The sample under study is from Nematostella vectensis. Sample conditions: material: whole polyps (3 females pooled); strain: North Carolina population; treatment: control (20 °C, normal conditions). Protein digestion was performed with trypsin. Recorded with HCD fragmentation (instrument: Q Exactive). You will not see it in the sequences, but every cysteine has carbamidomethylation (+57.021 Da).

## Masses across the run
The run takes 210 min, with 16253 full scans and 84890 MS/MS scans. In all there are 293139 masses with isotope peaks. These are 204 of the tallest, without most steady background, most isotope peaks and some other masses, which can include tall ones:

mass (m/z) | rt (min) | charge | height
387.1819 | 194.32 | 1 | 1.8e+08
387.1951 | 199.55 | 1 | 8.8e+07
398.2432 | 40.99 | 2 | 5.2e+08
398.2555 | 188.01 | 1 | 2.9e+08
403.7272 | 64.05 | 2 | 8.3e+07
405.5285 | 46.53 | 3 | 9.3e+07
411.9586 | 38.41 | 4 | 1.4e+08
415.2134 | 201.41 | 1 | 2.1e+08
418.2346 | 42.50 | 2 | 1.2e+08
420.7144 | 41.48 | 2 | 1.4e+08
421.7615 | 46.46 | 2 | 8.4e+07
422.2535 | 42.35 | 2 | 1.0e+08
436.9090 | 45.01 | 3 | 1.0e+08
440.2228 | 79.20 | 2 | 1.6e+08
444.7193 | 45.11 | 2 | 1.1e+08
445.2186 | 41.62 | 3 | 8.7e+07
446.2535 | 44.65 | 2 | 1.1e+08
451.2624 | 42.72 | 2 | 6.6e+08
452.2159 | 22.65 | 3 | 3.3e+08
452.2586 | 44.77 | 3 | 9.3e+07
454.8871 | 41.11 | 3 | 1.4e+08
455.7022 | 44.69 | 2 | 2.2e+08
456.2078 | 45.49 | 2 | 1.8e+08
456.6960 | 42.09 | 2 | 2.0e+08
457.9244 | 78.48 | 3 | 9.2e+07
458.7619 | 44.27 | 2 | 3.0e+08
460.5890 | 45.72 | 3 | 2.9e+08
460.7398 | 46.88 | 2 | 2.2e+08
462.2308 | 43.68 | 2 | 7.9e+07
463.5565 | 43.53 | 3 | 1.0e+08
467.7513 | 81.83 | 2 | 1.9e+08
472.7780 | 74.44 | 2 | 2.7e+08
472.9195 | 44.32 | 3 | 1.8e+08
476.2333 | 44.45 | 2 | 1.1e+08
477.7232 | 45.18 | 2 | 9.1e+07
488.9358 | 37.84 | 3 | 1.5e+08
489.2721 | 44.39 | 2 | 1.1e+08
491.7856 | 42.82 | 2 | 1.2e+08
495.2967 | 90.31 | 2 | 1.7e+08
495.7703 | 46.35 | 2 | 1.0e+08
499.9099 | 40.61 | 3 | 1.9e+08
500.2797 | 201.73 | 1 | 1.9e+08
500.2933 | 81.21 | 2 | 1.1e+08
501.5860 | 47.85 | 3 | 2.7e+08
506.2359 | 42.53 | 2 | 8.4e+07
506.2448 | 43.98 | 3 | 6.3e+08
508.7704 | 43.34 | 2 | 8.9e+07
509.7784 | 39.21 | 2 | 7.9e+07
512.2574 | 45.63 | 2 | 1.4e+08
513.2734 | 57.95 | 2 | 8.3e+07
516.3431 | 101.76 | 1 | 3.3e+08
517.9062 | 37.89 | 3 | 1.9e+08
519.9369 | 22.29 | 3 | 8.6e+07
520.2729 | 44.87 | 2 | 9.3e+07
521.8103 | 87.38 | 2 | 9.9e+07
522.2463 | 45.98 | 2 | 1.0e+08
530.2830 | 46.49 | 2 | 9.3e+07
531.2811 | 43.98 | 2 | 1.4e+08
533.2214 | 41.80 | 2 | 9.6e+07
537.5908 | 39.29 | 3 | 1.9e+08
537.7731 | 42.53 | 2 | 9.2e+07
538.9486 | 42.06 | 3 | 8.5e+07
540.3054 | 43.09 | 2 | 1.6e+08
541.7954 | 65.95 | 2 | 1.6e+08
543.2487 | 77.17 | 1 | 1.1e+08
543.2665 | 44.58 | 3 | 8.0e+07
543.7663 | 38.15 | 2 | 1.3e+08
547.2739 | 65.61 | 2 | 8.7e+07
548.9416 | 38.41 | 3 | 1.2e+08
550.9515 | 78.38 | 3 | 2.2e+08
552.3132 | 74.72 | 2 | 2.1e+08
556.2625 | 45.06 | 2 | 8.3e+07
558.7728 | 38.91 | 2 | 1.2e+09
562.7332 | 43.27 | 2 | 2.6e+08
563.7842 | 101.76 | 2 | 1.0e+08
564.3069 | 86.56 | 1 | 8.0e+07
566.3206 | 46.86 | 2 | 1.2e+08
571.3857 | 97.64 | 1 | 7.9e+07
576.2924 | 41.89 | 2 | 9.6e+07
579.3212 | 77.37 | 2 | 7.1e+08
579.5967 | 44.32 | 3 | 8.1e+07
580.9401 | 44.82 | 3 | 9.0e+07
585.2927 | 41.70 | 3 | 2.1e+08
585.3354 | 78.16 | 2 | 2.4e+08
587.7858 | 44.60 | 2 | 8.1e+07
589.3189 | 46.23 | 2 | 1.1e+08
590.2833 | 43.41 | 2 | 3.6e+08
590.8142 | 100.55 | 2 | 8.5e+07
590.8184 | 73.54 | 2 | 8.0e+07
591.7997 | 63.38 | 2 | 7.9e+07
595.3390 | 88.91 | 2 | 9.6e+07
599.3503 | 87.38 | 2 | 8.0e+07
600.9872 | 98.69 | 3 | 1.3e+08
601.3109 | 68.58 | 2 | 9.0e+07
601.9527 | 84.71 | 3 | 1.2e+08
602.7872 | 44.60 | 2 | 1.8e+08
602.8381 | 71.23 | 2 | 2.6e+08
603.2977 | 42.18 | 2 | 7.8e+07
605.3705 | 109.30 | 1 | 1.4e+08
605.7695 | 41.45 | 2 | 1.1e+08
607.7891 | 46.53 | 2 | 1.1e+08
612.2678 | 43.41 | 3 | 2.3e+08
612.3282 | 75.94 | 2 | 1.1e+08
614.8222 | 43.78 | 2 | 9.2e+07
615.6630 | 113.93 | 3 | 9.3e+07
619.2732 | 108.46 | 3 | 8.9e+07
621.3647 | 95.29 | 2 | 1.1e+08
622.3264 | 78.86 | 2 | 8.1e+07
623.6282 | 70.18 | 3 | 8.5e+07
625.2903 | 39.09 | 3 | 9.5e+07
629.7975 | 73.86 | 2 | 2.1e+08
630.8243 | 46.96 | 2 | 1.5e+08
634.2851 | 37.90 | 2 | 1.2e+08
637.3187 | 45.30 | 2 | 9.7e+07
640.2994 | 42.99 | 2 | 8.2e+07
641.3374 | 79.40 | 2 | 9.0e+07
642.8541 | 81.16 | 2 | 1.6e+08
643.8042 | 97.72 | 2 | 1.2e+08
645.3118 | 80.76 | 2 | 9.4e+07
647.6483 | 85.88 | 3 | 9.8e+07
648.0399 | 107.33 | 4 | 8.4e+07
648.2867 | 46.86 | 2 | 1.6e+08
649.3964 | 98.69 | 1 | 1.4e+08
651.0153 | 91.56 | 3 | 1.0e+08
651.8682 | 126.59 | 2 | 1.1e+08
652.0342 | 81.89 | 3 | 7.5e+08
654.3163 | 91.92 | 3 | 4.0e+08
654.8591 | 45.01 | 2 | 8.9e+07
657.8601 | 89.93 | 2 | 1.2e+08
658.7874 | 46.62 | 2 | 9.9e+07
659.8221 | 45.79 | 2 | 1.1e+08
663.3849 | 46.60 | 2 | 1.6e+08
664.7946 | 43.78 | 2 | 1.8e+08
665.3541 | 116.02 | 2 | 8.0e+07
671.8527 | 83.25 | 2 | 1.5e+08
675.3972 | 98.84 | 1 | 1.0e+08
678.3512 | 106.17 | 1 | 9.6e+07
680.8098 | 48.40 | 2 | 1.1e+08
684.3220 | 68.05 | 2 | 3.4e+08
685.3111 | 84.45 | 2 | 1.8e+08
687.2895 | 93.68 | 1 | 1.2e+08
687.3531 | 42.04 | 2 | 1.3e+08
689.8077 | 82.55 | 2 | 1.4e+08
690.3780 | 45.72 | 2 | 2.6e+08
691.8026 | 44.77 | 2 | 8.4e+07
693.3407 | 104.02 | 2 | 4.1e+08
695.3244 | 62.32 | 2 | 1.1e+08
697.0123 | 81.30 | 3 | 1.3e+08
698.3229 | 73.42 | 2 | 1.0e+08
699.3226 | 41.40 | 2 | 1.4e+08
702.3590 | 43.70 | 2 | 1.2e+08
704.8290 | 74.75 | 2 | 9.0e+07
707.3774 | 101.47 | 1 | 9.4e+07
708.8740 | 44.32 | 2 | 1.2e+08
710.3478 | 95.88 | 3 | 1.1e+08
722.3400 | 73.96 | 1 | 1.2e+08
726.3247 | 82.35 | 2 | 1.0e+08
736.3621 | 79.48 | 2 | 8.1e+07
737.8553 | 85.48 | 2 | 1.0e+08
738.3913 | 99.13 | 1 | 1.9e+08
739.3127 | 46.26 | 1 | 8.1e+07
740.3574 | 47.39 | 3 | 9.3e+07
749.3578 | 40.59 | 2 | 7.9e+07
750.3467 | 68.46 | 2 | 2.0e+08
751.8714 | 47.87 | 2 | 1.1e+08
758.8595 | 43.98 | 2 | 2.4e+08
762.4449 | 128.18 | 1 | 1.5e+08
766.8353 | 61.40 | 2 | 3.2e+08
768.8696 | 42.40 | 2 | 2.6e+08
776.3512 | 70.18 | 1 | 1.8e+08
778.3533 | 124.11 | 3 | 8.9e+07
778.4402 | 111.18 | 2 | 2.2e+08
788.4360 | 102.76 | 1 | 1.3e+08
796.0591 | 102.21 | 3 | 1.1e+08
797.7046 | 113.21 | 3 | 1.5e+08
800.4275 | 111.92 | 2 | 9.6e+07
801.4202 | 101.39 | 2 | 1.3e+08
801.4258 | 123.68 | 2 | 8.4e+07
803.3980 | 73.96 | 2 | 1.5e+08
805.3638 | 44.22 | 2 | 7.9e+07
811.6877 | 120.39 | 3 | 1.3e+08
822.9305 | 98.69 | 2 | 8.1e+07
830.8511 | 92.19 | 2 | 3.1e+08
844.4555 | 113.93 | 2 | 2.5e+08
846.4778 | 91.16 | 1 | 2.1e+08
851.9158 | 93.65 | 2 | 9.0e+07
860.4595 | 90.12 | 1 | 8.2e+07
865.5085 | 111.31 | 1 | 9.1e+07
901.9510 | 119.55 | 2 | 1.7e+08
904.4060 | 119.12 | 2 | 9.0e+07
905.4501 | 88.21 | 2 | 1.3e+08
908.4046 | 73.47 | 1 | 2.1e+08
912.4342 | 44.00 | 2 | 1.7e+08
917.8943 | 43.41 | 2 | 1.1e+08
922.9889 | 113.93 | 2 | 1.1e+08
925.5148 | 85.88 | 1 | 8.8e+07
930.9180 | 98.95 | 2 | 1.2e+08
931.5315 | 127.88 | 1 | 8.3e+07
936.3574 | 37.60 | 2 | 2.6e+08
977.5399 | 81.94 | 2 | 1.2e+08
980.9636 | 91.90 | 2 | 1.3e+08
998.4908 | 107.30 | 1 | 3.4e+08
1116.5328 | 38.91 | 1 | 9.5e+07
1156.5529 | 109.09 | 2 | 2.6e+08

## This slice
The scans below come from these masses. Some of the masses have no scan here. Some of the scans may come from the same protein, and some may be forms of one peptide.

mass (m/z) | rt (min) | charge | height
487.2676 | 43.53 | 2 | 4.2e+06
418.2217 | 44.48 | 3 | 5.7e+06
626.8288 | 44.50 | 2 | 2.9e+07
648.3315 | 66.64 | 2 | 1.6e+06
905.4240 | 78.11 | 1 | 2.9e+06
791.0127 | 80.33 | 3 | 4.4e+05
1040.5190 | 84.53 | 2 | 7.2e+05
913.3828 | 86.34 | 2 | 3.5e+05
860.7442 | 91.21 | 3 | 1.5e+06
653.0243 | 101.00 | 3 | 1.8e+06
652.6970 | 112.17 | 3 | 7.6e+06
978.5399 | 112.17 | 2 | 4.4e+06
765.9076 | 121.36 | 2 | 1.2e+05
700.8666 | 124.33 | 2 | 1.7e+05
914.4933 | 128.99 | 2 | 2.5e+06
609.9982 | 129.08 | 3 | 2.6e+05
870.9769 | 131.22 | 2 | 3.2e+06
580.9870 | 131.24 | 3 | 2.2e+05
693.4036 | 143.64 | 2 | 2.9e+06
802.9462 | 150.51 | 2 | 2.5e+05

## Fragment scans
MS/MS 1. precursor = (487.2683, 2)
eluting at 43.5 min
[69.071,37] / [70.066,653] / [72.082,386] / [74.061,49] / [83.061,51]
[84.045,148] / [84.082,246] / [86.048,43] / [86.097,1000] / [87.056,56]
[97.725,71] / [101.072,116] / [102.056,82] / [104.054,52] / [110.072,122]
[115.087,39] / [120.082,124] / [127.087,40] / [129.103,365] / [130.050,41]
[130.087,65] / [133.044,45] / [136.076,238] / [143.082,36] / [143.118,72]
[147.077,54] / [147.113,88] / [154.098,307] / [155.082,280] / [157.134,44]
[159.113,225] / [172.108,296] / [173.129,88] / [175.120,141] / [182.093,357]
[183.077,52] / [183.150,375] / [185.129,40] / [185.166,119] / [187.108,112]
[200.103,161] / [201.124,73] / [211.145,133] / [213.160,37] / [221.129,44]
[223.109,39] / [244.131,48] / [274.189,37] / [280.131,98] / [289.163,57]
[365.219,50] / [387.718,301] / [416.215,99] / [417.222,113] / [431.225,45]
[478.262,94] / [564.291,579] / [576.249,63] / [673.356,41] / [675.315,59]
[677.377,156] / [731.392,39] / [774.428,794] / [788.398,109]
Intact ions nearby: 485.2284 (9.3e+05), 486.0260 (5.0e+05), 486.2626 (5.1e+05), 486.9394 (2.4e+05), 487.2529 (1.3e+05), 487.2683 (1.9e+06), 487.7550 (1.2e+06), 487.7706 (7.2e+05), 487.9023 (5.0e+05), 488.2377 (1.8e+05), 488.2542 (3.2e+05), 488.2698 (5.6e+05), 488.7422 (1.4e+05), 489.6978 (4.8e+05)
Top hit: QAPIFQNR, 99%
Ions assigned: imm. P = 70.07; imm. Q-NH3 = 84.05; imm. L/I = 86.10; imm. N = 87.06; a1 = 101.07; imm. F = 120.08; a2 = 172.11; y1 = 175.12; b2-H2O = 182.09; b2-NH3 = 183.08; int PI-CO = 183.15; b2 = 200.10; int PI = 211.15; b3-NH3 = 280.13; y2 = 289.16; y6++ = 387.72; y3 = 417.22; precursor-H2O++ = 478.26; y4 = 564.29; y5 = 677.38; y6 = 774.43

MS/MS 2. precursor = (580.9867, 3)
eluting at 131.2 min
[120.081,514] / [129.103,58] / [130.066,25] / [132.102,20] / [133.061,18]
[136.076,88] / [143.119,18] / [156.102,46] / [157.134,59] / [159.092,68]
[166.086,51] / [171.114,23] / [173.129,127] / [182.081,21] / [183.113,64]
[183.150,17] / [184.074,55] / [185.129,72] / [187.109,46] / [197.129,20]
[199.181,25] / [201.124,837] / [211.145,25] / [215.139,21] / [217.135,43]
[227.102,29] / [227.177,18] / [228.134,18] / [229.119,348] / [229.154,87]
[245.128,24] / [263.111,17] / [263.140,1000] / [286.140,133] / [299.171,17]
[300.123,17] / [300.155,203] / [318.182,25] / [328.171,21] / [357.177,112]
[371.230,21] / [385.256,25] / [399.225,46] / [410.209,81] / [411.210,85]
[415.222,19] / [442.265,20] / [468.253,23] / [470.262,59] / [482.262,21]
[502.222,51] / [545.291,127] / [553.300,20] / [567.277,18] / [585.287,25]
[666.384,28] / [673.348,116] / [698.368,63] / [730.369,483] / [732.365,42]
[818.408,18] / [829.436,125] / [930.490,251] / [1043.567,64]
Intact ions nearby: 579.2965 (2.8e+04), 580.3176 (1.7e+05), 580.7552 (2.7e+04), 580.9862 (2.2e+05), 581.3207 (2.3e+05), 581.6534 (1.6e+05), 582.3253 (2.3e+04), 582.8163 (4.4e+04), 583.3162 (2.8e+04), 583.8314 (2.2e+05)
Top hit: DIALGDLITVGQCRPL, 98%
Ions assigned: y1 = 132.10; int LG-CO = 143.12; int IA-CO = 157.13; int LG = 171.11; int IA = 185.13; int IT-H2O = 197.13; int LI-CO = 199.18; a2 = 201.12; y2-H2O = 211.15; int IT = 215.14; int LI = 227.18; b2 = 229.12; y2 = 229.15; int LGD = 286.14; b3 = 300.16; y6-NH3++ = 357.18; int ITVG = 371.23; y3 = 385.26; int LGDL = 399.23; y7++ = 415.22; a5 = 442.27; b5 = 470.26; int GQCR = 502.22; y4 = 545.29; b6-H2O = 567.28; b6 = 585.29; y5 = 673.35; b7 = 698.37; y6 = 730.37; y7 = 829.44; y8 = 930.49; y9 = 1043.57

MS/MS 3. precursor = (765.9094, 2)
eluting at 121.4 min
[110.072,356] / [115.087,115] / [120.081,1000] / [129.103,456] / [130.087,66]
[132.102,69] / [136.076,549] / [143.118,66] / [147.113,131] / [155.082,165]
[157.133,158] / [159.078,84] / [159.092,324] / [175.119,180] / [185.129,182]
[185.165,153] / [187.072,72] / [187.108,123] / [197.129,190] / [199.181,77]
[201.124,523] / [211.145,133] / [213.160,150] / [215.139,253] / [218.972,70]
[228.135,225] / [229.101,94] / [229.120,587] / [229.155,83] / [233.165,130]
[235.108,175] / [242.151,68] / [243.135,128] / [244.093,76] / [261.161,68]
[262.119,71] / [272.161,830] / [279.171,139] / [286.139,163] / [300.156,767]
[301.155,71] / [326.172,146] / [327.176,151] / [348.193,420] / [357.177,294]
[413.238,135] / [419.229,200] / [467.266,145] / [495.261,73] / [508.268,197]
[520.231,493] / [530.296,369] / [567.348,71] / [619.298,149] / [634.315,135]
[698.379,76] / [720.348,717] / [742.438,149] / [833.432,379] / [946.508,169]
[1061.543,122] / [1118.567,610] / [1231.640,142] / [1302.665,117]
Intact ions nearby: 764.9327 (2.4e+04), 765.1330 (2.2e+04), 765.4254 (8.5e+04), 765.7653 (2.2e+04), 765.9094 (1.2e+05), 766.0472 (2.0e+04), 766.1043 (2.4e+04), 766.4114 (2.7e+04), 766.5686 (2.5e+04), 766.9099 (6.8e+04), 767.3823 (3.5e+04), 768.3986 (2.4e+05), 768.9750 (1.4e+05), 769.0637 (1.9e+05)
Against scan 2, this peptide measures about 210.13 Da lighter. The peaks in common include that scan's b2, b3 and b7. Shifted by that mass: that scan's y3 to 175.12 (y1 here), y6 to 520.23 (y4 here), y7 to 619.30 (y5 here), y8 to 720.35 (y6 here), y9 to 833.43 (y7 here).
Top hit: DIALGDLITVGQCR, 99%
Ions assigned: int IA-CO = 157.13; y1 = 175.12; int IA = 185.13; int IT-H2O = 197.13; a2 = 201.12; int IT = 215.14; b2 = 229.12; int ALG = 242.15; a3 = 272.16; int LGD = 286.14; b3 = 300.16; int ALGD = 357.18; b4 = 413.24; y4 = 520.23; y5 = 619.30; b7 = 698.38; y6 = 720.35; y7 = 833.43; y8 = 946.51; y9 = 1061.54; y10 = 1118.57; y11 = 1231.64

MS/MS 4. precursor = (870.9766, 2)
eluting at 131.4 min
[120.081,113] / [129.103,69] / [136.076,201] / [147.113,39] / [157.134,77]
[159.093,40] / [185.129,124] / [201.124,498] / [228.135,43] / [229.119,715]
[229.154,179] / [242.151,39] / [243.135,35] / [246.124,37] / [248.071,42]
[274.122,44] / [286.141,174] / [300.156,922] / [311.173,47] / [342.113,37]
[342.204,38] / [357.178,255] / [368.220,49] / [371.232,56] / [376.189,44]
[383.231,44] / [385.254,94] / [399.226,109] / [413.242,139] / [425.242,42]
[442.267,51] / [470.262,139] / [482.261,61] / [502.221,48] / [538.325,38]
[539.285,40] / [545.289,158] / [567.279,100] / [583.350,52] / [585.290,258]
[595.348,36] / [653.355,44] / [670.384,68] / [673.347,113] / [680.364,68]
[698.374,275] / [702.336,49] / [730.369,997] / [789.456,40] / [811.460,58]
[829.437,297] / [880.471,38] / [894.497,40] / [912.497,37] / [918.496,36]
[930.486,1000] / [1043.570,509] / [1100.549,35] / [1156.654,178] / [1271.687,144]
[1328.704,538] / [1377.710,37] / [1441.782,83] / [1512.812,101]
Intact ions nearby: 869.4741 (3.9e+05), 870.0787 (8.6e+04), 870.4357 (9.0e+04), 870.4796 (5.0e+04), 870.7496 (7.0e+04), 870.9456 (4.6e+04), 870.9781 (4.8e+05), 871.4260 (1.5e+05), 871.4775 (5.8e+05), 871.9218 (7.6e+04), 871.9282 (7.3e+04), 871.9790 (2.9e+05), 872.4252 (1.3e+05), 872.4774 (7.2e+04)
Same neutral mass as scan 2, at another charge and at about the same time. Shared peaks include that scan's y2, y3, y4, y5, y6, y7, y8 and y9.
Top hit: DIALGDLITVGQCRPL, 99%
Ions assigned: int IA-CO = 157.13; int IA = 185.13; a2 = 201.12; b2 = 229.12; y2 = 229.15; int ALG = 242.15; int LGD = 286.14; b3 = 300.16; int DLI = 342.20; int ALGD = 357.18; int ITVG = 371.23; y3 = 385.25; int LGDL = 399.23; b4 = 413.24; a5 = 442.27; b5 = 470.26; int GQCR = 502.22; y4 = 545.29; b6-H2O = 567.28; b6 = 585.29; a7 = 670.38; y5 = 673.35; b7-H2O = 680.36; b7 = 698.37; y6 = 730.37; b8 = 811.46; y7 = 829.44; b9-H2O = 894.50; y8 = 930.49; y9 = 1043.57; y10 = 1156.65; y11 = 1271.69; y12 = 1328.70; y13 = 1441.78

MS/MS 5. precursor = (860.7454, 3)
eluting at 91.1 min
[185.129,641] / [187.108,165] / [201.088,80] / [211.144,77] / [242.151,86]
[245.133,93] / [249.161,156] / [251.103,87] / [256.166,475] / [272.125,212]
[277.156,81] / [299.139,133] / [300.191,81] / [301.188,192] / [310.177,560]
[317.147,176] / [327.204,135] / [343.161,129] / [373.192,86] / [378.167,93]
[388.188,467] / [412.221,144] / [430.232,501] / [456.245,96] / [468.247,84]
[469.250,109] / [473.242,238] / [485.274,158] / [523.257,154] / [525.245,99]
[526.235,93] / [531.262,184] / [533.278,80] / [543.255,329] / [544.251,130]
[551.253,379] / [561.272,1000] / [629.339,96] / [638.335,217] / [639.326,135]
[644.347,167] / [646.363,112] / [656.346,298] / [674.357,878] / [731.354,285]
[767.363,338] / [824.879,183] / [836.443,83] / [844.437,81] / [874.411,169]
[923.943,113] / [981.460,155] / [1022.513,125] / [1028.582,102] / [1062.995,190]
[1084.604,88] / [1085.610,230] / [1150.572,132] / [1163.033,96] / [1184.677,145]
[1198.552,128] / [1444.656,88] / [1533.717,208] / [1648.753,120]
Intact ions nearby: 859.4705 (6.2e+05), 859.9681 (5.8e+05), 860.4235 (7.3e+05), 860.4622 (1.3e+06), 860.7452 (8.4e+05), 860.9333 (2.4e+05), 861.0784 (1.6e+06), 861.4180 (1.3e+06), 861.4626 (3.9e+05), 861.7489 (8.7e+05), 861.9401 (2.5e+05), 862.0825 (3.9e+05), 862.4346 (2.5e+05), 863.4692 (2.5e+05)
Top hit: AIAAEYDVVDGPNDQGEMFTRPGK, 99%
Ions assigned: b2 = 185.13; y2-NH3 = 187.11; b3 = 256.17; int AAE = 272.13; y3 = 301.19; b4 = 327.20; int YDV = 378.17; b5 = 456.25; y14++ = 767.36; y15++ = 824.88; y7 = 836.44; y16++ = 874.41; y17++ = 923.94; y18++ = 981.46; y9 = 1022.51; y19++ = 1063.00; y10 = 1150.57; y21++ = 1163.03; y22++ = 1198.55; y14 = 1533.72; y15 = 1648.75

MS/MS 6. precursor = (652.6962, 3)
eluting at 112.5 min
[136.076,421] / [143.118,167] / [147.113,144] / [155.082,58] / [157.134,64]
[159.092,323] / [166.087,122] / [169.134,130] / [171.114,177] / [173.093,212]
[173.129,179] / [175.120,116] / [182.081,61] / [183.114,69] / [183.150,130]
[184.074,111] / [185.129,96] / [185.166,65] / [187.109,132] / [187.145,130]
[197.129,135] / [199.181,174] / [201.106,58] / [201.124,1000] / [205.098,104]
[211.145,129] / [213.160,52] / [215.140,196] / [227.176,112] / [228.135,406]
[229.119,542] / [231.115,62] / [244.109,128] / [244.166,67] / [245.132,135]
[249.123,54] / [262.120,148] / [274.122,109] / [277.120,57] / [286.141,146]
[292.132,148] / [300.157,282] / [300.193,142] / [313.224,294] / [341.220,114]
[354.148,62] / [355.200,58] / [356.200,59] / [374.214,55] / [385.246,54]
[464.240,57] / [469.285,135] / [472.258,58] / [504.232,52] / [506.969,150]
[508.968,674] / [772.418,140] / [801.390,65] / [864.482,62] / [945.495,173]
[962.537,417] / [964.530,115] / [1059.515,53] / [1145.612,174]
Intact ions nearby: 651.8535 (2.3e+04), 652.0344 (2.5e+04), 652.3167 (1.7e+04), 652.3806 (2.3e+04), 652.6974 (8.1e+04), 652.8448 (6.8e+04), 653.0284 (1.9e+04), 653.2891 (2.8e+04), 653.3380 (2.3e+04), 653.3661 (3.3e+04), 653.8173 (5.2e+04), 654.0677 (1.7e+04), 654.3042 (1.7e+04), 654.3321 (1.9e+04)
Against scan 4, the neutral mass is about 215.13 Da heavier. Recurring here: that scan's b2 and b3. Shifted by that mass: that scan's y6 to 945.50 (y8 here), y8 to 1145.61 (y10 here).
Top hit: DIALGDLITVGQCRPLSK, 90%
Ions assigned: y1 = 147.11; a2 = 201.12; b2 = 229.12; int LGD = 286.14; b3 = 300.16; y14++ = 772.42; y16++ = 864.48; y8 = 945.50; y10 = 1145.61

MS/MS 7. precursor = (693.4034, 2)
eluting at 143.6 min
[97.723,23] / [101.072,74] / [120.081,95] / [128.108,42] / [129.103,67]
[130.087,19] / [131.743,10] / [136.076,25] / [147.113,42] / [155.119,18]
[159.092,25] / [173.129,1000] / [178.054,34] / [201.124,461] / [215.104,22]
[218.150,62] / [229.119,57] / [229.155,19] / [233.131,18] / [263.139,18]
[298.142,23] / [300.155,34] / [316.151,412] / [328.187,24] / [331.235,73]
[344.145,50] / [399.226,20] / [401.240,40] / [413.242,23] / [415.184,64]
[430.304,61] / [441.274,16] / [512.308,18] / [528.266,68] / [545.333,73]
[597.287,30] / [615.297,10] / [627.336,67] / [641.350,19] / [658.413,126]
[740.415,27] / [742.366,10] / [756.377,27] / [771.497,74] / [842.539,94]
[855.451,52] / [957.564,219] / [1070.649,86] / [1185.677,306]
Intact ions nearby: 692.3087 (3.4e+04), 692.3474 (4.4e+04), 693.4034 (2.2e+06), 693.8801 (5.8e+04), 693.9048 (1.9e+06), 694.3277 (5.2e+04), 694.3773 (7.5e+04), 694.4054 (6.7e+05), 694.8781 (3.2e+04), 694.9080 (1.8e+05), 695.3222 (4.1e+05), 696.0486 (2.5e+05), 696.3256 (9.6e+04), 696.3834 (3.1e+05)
Top hit: TVDIDAILDVIAK, 99%
Ions assigned: y1-H2O = 129.10; y1-NH3 = 130.09; y1 = 147.11; a2 = 173.13; b2 = 201.12; int VD = 215.10; y2 = 218.15; int DI = 229.12; b3-H2O = 298.14; int IDA = 300.16; b3 = 316.15; int VDI = 328.19; y3 = 331.24; int DID = 344.15; int DVIA = 399.23; int IDAI = 413.24; int DIDA = 415.18; y4 = 430.30; int ILDV = 441.27; y5 = 545.33; b6-H2O = 597.29; b6 = 615.30; y6 = 658.41; y7 = 771.50; y8 = 842.54; y9 = 957.56; y10 = 1070.65; y11 = 1185.68

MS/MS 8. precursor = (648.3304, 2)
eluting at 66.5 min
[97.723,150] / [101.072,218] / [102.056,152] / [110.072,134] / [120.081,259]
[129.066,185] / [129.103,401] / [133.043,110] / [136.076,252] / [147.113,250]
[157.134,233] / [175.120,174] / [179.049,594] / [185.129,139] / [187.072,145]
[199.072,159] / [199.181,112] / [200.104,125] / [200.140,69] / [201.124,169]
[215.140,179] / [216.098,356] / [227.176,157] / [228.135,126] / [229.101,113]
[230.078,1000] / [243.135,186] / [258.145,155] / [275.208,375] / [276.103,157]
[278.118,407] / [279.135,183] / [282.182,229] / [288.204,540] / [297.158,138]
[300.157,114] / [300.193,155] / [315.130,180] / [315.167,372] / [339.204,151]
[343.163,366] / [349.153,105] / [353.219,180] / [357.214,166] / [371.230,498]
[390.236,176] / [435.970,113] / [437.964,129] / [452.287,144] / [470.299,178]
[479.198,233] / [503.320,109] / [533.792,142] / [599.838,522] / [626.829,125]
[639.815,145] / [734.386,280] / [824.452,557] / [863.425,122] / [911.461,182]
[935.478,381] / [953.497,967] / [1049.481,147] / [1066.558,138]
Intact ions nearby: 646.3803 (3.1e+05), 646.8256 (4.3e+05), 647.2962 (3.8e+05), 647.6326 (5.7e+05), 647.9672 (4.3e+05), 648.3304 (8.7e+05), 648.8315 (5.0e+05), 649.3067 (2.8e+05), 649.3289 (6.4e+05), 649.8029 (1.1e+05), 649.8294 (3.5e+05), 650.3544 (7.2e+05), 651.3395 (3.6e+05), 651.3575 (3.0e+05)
Top hit: [+43.0058]-DAIEGTYIDKK, 70%
Ions assigned: imm. E = 102.06; y1-H2O = 129.10; imm. Y = 136.08; y1 = 147.11; b2 = 230.08; y2 = 275.21; int IEG = 300.16; a3 = 315.17; b3 = 343.16; int IDK = 357.21; y3 = 390.24; y4 = 503.32; y9++ = 533.79; precursor-NH3++ = 639.82; y7 = 824.45; y8-H2O = 935.48; y8 = 953.50

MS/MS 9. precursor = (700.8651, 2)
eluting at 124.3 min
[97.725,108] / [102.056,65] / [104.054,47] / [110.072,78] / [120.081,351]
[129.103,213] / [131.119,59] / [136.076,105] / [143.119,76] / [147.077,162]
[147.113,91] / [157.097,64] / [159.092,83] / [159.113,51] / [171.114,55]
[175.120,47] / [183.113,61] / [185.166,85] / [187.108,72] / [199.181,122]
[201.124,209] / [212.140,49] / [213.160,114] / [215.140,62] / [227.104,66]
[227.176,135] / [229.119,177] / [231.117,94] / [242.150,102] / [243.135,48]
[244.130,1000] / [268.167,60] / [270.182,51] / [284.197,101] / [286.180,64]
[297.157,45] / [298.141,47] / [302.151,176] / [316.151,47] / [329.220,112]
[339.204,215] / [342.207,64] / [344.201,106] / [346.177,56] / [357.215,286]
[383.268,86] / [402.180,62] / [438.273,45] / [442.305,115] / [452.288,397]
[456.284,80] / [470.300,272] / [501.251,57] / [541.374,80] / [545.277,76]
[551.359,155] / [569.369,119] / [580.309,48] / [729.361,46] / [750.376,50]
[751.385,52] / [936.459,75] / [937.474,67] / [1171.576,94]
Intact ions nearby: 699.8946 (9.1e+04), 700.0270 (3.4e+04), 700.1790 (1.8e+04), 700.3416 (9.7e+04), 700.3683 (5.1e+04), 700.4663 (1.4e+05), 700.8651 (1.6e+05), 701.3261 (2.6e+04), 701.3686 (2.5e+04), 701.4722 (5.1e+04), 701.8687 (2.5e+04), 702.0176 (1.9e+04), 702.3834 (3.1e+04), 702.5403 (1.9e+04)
Top hit: GACVLEVVESIPQ, 80%
Ions assigned: imm. E = 102.06; y1 = 147.08; y2-NH3 = 227.10; y2 = 244.13; int VES-H2O = 298.14; int VES = 316.15; y3-H2O = 339.20; y3 = 357.22; b5 = 501.25; b7 = 729.36

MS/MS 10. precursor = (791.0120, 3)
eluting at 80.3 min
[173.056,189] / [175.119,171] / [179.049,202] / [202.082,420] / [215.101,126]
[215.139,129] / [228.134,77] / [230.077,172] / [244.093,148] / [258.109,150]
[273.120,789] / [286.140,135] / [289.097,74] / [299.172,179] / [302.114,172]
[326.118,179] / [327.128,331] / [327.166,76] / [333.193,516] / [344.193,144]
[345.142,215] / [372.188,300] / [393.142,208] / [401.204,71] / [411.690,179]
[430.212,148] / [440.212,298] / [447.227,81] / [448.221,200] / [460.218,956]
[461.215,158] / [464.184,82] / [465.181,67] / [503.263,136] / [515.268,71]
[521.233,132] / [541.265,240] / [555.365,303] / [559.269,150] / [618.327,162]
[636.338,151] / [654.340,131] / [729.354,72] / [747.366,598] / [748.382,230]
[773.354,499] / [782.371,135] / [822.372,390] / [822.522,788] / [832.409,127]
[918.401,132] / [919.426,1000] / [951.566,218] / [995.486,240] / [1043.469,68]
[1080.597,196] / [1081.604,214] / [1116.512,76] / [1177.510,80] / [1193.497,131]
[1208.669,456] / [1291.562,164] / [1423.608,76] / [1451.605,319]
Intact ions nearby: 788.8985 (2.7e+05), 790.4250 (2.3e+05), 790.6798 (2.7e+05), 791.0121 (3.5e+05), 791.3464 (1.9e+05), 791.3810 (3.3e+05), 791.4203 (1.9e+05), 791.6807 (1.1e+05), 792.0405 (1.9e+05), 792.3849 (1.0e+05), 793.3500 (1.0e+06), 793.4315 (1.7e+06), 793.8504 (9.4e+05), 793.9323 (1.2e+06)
Top hit: SAMVREDETSAGGCPPGFWCR picked at isotope +1, 90%
Ions assigned: y1 = 175.12; int SAGG = 273.12; y6++ = 411.69; y7++ = 460.22; y3 = 521.23; y6 = 822.37; b8 = 918.40; y7 = 919.43; b11 = 1177.51; y10 = 1193.50; b13 = 1291.56

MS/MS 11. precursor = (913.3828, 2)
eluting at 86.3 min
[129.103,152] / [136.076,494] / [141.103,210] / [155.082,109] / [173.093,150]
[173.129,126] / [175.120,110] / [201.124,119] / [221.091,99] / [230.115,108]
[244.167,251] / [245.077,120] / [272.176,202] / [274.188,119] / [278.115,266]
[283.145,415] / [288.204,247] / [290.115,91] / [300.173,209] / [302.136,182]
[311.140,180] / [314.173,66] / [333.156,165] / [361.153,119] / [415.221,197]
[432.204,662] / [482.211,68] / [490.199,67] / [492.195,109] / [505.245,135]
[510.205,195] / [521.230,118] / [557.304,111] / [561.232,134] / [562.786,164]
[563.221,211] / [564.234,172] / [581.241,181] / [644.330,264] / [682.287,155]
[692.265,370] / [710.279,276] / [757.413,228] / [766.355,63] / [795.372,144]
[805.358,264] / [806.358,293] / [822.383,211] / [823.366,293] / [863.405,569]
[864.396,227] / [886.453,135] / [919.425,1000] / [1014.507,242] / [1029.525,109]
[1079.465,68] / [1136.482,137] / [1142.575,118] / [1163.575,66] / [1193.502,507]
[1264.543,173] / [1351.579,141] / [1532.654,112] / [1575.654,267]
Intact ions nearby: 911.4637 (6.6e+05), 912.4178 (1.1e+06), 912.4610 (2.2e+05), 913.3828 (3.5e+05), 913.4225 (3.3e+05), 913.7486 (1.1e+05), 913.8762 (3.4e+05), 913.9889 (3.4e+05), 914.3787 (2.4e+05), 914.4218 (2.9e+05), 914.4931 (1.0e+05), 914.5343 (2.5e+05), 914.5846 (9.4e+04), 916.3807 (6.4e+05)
Top hit: EDETSAGGCPPGFWCR, 90%
Ions assigned: y1 = 175.12; b2 = 245.08; y3 = 521.23; y6-NH3 = 805.36; y6 = 822.38; y7 = 919.43; y8 = 1079.47; y9 = 1136.48; y10 = 1193.50; y11 = 1264.54; y12 = 1351.58

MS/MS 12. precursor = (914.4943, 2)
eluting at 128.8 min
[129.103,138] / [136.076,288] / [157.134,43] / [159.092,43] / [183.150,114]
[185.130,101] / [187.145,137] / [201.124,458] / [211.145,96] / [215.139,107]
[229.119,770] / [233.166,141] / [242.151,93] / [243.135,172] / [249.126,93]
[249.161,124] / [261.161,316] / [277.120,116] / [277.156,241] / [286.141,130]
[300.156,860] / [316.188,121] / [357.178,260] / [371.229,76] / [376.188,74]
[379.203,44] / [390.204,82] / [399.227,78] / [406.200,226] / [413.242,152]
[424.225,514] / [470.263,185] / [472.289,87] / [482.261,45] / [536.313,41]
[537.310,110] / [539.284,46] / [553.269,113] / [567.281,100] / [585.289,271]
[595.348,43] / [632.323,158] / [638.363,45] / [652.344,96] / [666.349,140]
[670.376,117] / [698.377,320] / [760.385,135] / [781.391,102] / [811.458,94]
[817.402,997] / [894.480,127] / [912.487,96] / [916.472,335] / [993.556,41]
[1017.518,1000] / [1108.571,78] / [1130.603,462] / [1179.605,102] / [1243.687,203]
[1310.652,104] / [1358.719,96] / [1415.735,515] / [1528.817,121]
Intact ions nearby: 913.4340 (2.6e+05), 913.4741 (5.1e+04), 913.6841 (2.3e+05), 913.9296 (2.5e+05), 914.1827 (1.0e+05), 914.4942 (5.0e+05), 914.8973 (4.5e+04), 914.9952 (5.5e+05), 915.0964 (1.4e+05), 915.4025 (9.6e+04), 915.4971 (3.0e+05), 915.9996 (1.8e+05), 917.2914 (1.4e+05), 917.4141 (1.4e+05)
Compared with scan 4, the neutral mass is about 87.04 Da heavier. Recurring here: scan 4's b2, b3, b4, b5, b6, b7 and b8. Shifted by that mass: that scan's y2 to 316.19 (y3 here), y3 to 472.29 (y4 here), y4 to 632.32 (y5 here), y5 to 760.39 (y6 here), y6 to 817.40 (y7 here).
Top hit: DIALGDLITVGQCRPLS, 99%
Ions assigned: int IA-CO = 157.13; int PL-CO = 183.15; int IA = 185.13; int IT-CO = 187.15; a2 = 201.12; int PL = 211.15; int IT = 215.14; b2 = 229.12; int ALG = 242.15; int LGD = 286.14; b3 = 300.16; y3 = 316.19; int ALGD = 357.18; int ITVG = 371.23; int LGDL = 399.23; b4 = 413.24; b5 = 470.26; y4 = 472.29; b6-H2O = 567.28; b6 = 585.29; y5 = 632.32; a7 = 670.38; b7 = 698.38; y6 = 760.39; b8 = 811.46; y7 = 817.40; y8 = 916.47; b10-H2O = 993.56; y9 = 1017.52; y10 = 1130.60; y11 = 1243.69; y12 = 1358.72; y13 = 1415.74; y14 = 1528.82

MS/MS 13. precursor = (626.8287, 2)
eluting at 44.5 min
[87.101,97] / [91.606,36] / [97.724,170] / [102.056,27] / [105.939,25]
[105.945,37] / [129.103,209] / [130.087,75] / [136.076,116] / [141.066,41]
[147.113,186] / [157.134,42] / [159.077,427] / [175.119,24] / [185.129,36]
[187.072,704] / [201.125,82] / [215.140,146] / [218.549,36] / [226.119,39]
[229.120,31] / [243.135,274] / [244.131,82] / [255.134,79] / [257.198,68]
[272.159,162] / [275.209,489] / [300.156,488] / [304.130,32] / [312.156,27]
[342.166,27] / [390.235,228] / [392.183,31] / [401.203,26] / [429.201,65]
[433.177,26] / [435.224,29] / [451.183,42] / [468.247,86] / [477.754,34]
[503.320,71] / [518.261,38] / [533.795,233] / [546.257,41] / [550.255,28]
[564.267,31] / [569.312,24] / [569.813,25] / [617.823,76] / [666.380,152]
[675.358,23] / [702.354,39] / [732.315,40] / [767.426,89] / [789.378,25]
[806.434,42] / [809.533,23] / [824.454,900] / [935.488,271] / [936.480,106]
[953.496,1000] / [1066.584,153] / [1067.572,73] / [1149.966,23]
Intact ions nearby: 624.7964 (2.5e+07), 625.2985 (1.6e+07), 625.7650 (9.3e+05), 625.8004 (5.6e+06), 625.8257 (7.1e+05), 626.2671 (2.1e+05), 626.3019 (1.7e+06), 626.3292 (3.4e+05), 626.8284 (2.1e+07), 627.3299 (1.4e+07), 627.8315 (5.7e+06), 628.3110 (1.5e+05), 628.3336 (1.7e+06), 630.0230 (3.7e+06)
Top hit: DAIEGTYIDKK, 99%
Ions assigned: imm. E = 102.06; y1-H2O = 129.10; y1-NH3 = 130.09; imm. Y = 136.08; y1 = 147.11; int AI-CO = 157.13; a2 = 159.08; int AI = 185.13; b2 = 187.07; int ID-CO = 201.13; int IE-CO = 215.14; int ID = 229.12; int IE = 243.14; int DK = 244.13; y2-H2O = 257.20; a3 = 272.16; y2 = 275.21; b3 = 300.16; y3 = 390.24; int YID = 392.18; a4 = 401.20; b4 = 429.20; int GTYI = 435.22; int EGTY = 451.18; y8-H2O++ = 468.25; y4 = 503.32; y9++ = 533.80; y10++ = 569.31; y10++ isotope = 569.81; precursor-H2O++ = 617.82; y5 = 666.38; b7-H2O = 732.32; y6 = 767.43; y7 = 824.45; y8-H2O = 935.49; y8 = 953.50; y9 = 1066.58

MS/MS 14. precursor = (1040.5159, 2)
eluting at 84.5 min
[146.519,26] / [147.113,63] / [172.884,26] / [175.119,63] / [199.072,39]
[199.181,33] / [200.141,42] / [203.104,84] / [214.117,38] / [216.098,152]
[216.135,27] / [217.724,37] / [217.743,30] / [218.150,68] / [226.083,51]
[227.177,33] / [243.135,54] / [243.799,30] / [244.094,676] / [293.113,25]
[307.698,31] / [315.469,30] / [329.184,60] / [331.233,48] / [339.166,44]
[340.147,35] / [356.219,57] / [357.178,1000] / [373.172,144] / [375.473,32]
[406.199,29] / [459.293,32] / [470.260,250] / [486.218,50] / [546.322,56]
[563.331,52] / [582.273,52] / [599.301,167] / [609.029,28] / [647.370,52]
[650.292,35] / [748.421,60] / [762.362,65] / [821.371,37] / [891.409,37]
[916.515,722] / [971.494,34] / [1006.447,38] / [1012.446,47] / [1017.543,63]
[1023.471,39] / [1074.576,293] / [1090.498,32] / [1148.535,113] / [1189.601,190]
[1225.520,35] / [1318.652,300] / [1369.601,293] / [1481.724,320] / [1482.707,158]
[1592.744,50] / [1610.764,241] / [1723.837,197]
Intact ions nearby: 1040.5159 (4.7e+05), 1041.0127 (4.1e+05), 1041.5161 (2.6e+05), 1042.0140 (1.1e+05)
Top hit: NEIIEYEDGTPATTSQLAK, 99%
Ions assigned: y1 = 147.11; int II-CO = 199.18; y2-H2O = 200.14; int TT = 203.10; a2 = 216.10; y2 = 218.15; b2-H2O = 226.08; int II = 227.18; int EI = 243.14; b2 = 244.09; int EY = 293.11; a3 = 329.18; y3 = 331.23; b3-H2O = 339.17; b3-NH3 = 340.15; int EII = 356.22; b3 = 357.18; int IEY = 406.20; y4 = 459.29; b4 = 470.26; y5 = 546.32; b5-NH3 = 582.27; b5 = 599.30; y6 = 647.37; y7 = 748.42; b6 = 762.36; b7 = 891.41; y9 = 916.52; b8 = 1006.45; y10 = 1017.54; y11 = 1074.58; y12 = 1189.60; y13 = 1318.65; y14 = 1481.72; y15-H2O = 1592.74; y15 = 1610.76; y16 = 1723.84

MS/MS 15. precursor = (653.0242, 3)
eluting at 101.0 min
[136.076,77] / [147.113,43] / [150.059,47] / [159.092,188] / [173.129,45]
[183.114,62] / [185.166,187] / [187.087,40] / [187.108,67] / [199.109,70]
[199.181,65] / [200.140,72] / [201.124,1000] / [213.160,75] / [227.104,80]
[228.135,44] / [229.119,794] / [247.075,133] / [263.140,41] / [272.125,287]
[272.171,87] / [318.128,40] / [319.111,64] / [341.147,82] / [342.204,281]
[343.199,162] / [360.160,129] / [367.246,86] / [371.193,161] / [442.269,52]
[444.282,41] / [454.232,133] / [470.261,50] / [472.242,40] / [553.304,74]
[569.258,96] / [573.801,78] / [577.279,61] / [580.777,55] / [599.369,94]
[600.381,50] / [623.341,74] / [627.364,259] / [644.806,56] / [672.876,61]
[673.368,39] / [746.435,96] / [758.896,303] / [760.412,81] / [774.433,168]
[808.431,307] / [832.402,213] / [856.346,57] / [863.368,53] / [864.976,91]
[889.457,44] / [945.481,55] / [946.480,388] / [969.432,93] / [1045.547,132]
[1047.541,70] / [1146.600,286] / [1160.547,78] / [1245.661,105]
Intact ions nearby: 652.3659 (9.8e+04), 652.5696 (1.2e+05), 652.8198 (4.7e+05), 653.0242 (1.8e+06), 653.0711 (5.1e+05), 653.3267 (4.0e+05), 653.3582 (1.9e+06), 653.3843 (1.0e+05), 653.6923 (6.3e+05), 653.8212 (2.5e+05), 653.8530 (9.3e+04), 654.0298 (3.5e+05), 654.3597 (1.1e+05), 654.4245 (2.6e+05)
Relative to scan 6, the neutral mass is about 0.98 Da heavier. The peaks in common include scan 6's b2 and y1. Moved by the same mass, divided by the ion's charge: that scan's y8 to 946.48, y10 to 1146.60, y16++ to 864.98.
Top hit: DIALGDLITVGQ[+0.9840]CRPLSK, 75% or DILAGDLITVGQ[+0.9840]CRPLSK, 25%
Two adjacent residues could be the other way round.
Ions assigned (first sequence): y1 = 147.11; a2 = 201.12; b2 = 229.12; int DLI = 342.20; int RPL = 367.25; a5 = 442.27; y4 = 444.28; b5 = 470.26; y15+++ = 553.30; y10++ = 573.80; y5 = 600.38; y6 = 760.41; y16++ = 864.98; y7 = 889.46; y8 = 946.48; y9 = 1045.55; y10 = 1146.60

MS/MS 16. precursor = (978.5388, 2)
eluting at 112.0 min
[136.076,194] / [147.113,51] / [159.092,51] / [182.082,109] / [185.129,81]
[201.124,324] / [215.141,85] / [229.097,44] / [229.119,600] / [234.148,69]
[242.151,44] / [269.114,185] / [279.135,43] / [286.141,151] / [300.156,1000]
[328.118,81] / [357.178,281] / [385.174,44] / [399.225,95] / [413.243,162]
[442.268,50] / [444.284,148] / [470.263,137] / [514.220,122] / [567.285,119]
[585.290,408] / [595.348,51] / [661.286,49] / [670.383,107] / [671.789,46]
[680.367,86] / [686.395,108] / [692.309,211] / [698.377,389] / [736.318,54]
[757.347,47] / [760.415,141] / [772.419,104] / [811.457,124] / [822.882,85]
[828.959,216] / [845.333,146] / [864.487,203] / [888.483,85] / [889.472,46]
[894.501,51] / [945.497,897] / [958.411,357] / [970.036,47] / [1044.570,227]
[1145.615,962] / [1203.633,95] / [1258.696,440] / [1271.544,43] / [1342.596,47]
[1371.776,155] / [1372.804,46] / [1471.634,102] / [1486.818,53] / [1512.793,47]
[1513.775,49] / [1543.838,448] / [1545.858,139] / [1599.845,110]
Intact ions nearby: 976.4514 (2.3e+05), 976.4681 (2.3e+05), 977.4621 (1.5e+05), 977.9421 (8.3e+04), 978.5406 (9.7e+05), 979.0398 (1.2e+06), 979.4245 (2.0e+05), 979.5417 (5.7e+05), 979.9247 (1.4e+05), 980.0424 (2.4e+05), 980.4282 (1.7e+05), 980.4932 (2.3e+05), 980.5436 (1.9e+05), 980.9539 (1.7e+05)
Same neutral mass as scan 6, in a different charge state and at about the same time. Shared peaks include scan 6's b2, b3, y1, y8, y10, y14++ and y16++.
Top hit: DIALGDLITVGQCRPLSK, 99%
Ions assigned: y1 = 147.11; int IA = 185.13; a2 = 201.12; int IT = 215.14; b2 = 229.12; y2 = 234.15; int ALG = 242.15; int LGD = 286.14; b3 = 300.16; int ALGD = 357.18; int LGDL = 399.23; b4 = 413.24; a5 = 442.27; y4 = 444.28; b5 = 470.26; b6-H2O = 567.29; b6 = 585.29; a7 = 670.38; b7-H2O = 680.37; y12++ = 686.40; b7 = 698.38; y6 = 760.42; y14++ = 772.42; b8 = 811.46; y15++ = 828.96; y16++ = 864.49; y7 = 888.48; b9-H2O = 894.50; y8 = 945.50; precursor-NH3++ = 970.04; y9 = 1044.57; y10 = 1145.62; y11 = 1258.70; y12 = 1371.78; y13 = 1486.82; b14 = 1512.79; y14 = 1543.84

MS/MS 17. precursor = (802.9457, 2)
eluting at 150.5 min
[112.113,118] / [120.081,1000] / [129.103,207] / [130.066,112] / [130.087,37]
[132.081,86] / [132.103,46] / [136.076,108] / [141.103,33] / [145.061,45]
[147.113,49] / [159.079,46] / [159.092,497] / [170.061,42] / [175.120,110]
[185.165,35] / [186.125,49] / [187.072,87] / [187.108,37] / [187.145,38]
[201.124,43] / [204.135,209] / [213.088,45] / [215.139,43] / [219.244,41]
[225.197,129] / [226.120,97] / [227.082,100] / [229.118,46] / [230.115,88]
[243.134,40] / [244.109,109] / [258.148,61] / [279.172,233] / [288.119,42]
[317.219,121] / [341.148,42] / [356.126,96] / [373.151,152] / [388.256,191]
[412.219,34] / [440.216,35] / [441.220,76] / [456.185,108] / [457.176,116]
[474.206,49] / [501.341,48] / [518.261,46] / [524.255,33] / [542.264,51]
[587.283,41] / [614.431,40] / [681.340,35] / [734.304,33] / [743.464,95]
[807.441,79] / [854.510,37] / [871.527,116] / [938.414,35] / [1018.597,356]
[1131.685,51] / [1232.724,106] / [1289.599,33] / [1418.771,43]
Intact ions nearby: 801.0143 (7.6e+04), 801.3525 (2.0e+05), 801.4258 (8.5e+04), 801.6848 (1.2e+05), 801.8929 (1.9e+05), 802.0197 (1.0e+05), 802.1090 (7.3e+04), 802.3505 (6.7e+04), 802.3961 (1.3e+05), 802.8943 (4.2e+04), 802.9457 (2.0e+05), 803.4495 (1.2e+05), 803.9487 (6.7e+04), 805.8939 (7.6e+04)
Top hit: WGETIFQELIALGK, 99%
Ions assigned: imm. F = 120.08; y1-H2O = 129.10; y1-NH3 = 130.09; y1 = 147.11; imm. W = 159.09; y2-H2O = 186.13; int GE = 187.07; y2-NH3 = 187.11; int TI-CO = 187.15; y2 = 204.14; int TI = 215.14; int EL = 243.13; b2 = 244.11; int GET = 288.12; y3 = 317.22; b3 = 373.15; y4 = 388.26; b4-H2O = 456.19; y5 = 501.34; int IFQE = 518.26; b5 = 587.28; y6 = 614.43; y7 = 743.46; y8 = 871.53; y9 = 1018.60; y10 = 1131.69; y11 = 1232.72

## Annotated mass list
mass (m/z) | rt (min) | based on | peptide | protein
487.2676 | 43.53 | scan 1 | QAPIFQNR | Small ribosomal subunit protein uS17 (A7RL80)
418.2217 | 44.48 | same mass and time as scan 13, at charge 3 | DAIEGTYIDKK | Small ribosomal subunit protein uS17 (A7RL80)
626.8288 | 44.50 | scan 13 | DAIEGTYIDKK | Small ribosomal subunit protein uS17 (A7RL80)
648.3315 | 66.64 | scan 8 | [+43.0058]-DAIEGTYIDKK (uncertain) | Small ribosomal subunit protein uS17 (A7RL80), if the peptide is right
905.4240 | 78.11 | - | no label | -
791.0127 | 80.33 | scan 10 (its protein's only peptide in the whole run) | SAMVREDETSAGGCPPGFWCR picked at isotope +1 | Uncharacterized protein (A7SXF4) (rests on one peptide)
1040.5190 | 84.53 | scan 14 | NEIIEYEDGTPATTSQLAK | Cytochrome c domain-containing protein (A7T224)
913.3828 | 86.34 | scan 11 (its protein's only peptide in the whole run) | EDETSAGGCPPGFWCR | Uncharacterized protein (A7SXF4) (rests on one peptide)
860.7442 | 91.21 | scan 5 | AIAAEYDVVDGPNDQGEMFTRPGK | Cytochrome c domain-containing protein (A7T224)
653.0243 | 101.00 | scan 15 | DIALGDLITVGQ[+0.9840]CRPLSK (uncertain) | Small ribosomal subunit protein uS17 (A7RL80), if the peptide is right
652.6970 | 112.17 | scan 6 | DIALGDLITVGQCRPLSK | Small ribosomal subunit protein uS17 (A7RL80)
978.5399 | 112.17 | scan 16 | DIALGDLITVGQCRPLSK | Small ribosomal subunit protein uS17 (A7RL80)
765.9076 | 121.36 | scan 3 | DIALGDLITVGQCR | Small ribosomal subunit protein uS17 (A7RL80)
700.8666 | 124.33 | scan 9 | GACVLEVVESIPQ (uncertain) | PLD phosphodiesterase domain-containing protein (A7RWQ4), if the peptide is right
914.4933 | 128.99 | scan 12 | DIALGDLITVGQCRPLS | Small ribosomal subunit protein uS17 (A7RL80)
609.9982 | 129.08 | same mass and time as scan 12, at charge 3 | DIALGDLITVGQCRPLS | Small ribosomal subunit protein uS17 (A7RL80)
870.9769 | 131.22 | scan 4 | DIALGDLITVGQCRPL | Small ribosomal subunit protein uS17 (A7RL80)
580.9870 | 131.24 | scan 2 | DIALGDLITVGQCRPL | Small ribosomal subunit protein uS17 (A7RL80)
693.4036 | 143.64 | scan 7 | TVDIDAILDVIAK | PLD phosphodiesterase domain-containing protein (A7RWQ4)
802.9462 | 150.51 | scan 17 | WGETIFQELIALGK | PLD phosphodiesterase domain-containing protein (A7RWQ4)

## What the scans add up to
- Scans 1, 2, 3, 4, 6, 12, 13 and 16: 6 peptides of Small ribosomal subunit protein uS17 (NEMVEDRAFT_v1g239074, A7RL80). These scans cover residues 12-19, 47-57 and 117-134 of its 159 residues. Scans 8 and 15 may belong here too.
- Scans 5 and 14: 2 peptides of Cytochrome c domain-containing protein (NEMVEDRAFT_v1g231343, A7T224). These scans cover residues 93-116 and 186-204 of its 251 residues.
- Scans 7 and 17: 2 peptides of PLD phosphodiesterase domain-containing protein (NEMVEDRAFT_v1g96298, A7RWQ4). These scans cover residues 67-80 and 230-242 of its 309 residues. Scan 9 may belong here too.
- Scans 10 and 11: 2 peptides of Uncharacterized protein (NEMVEDRAFT_v1g247939, A7SXF4). These scans cover residues 179-199 of its 289 residues.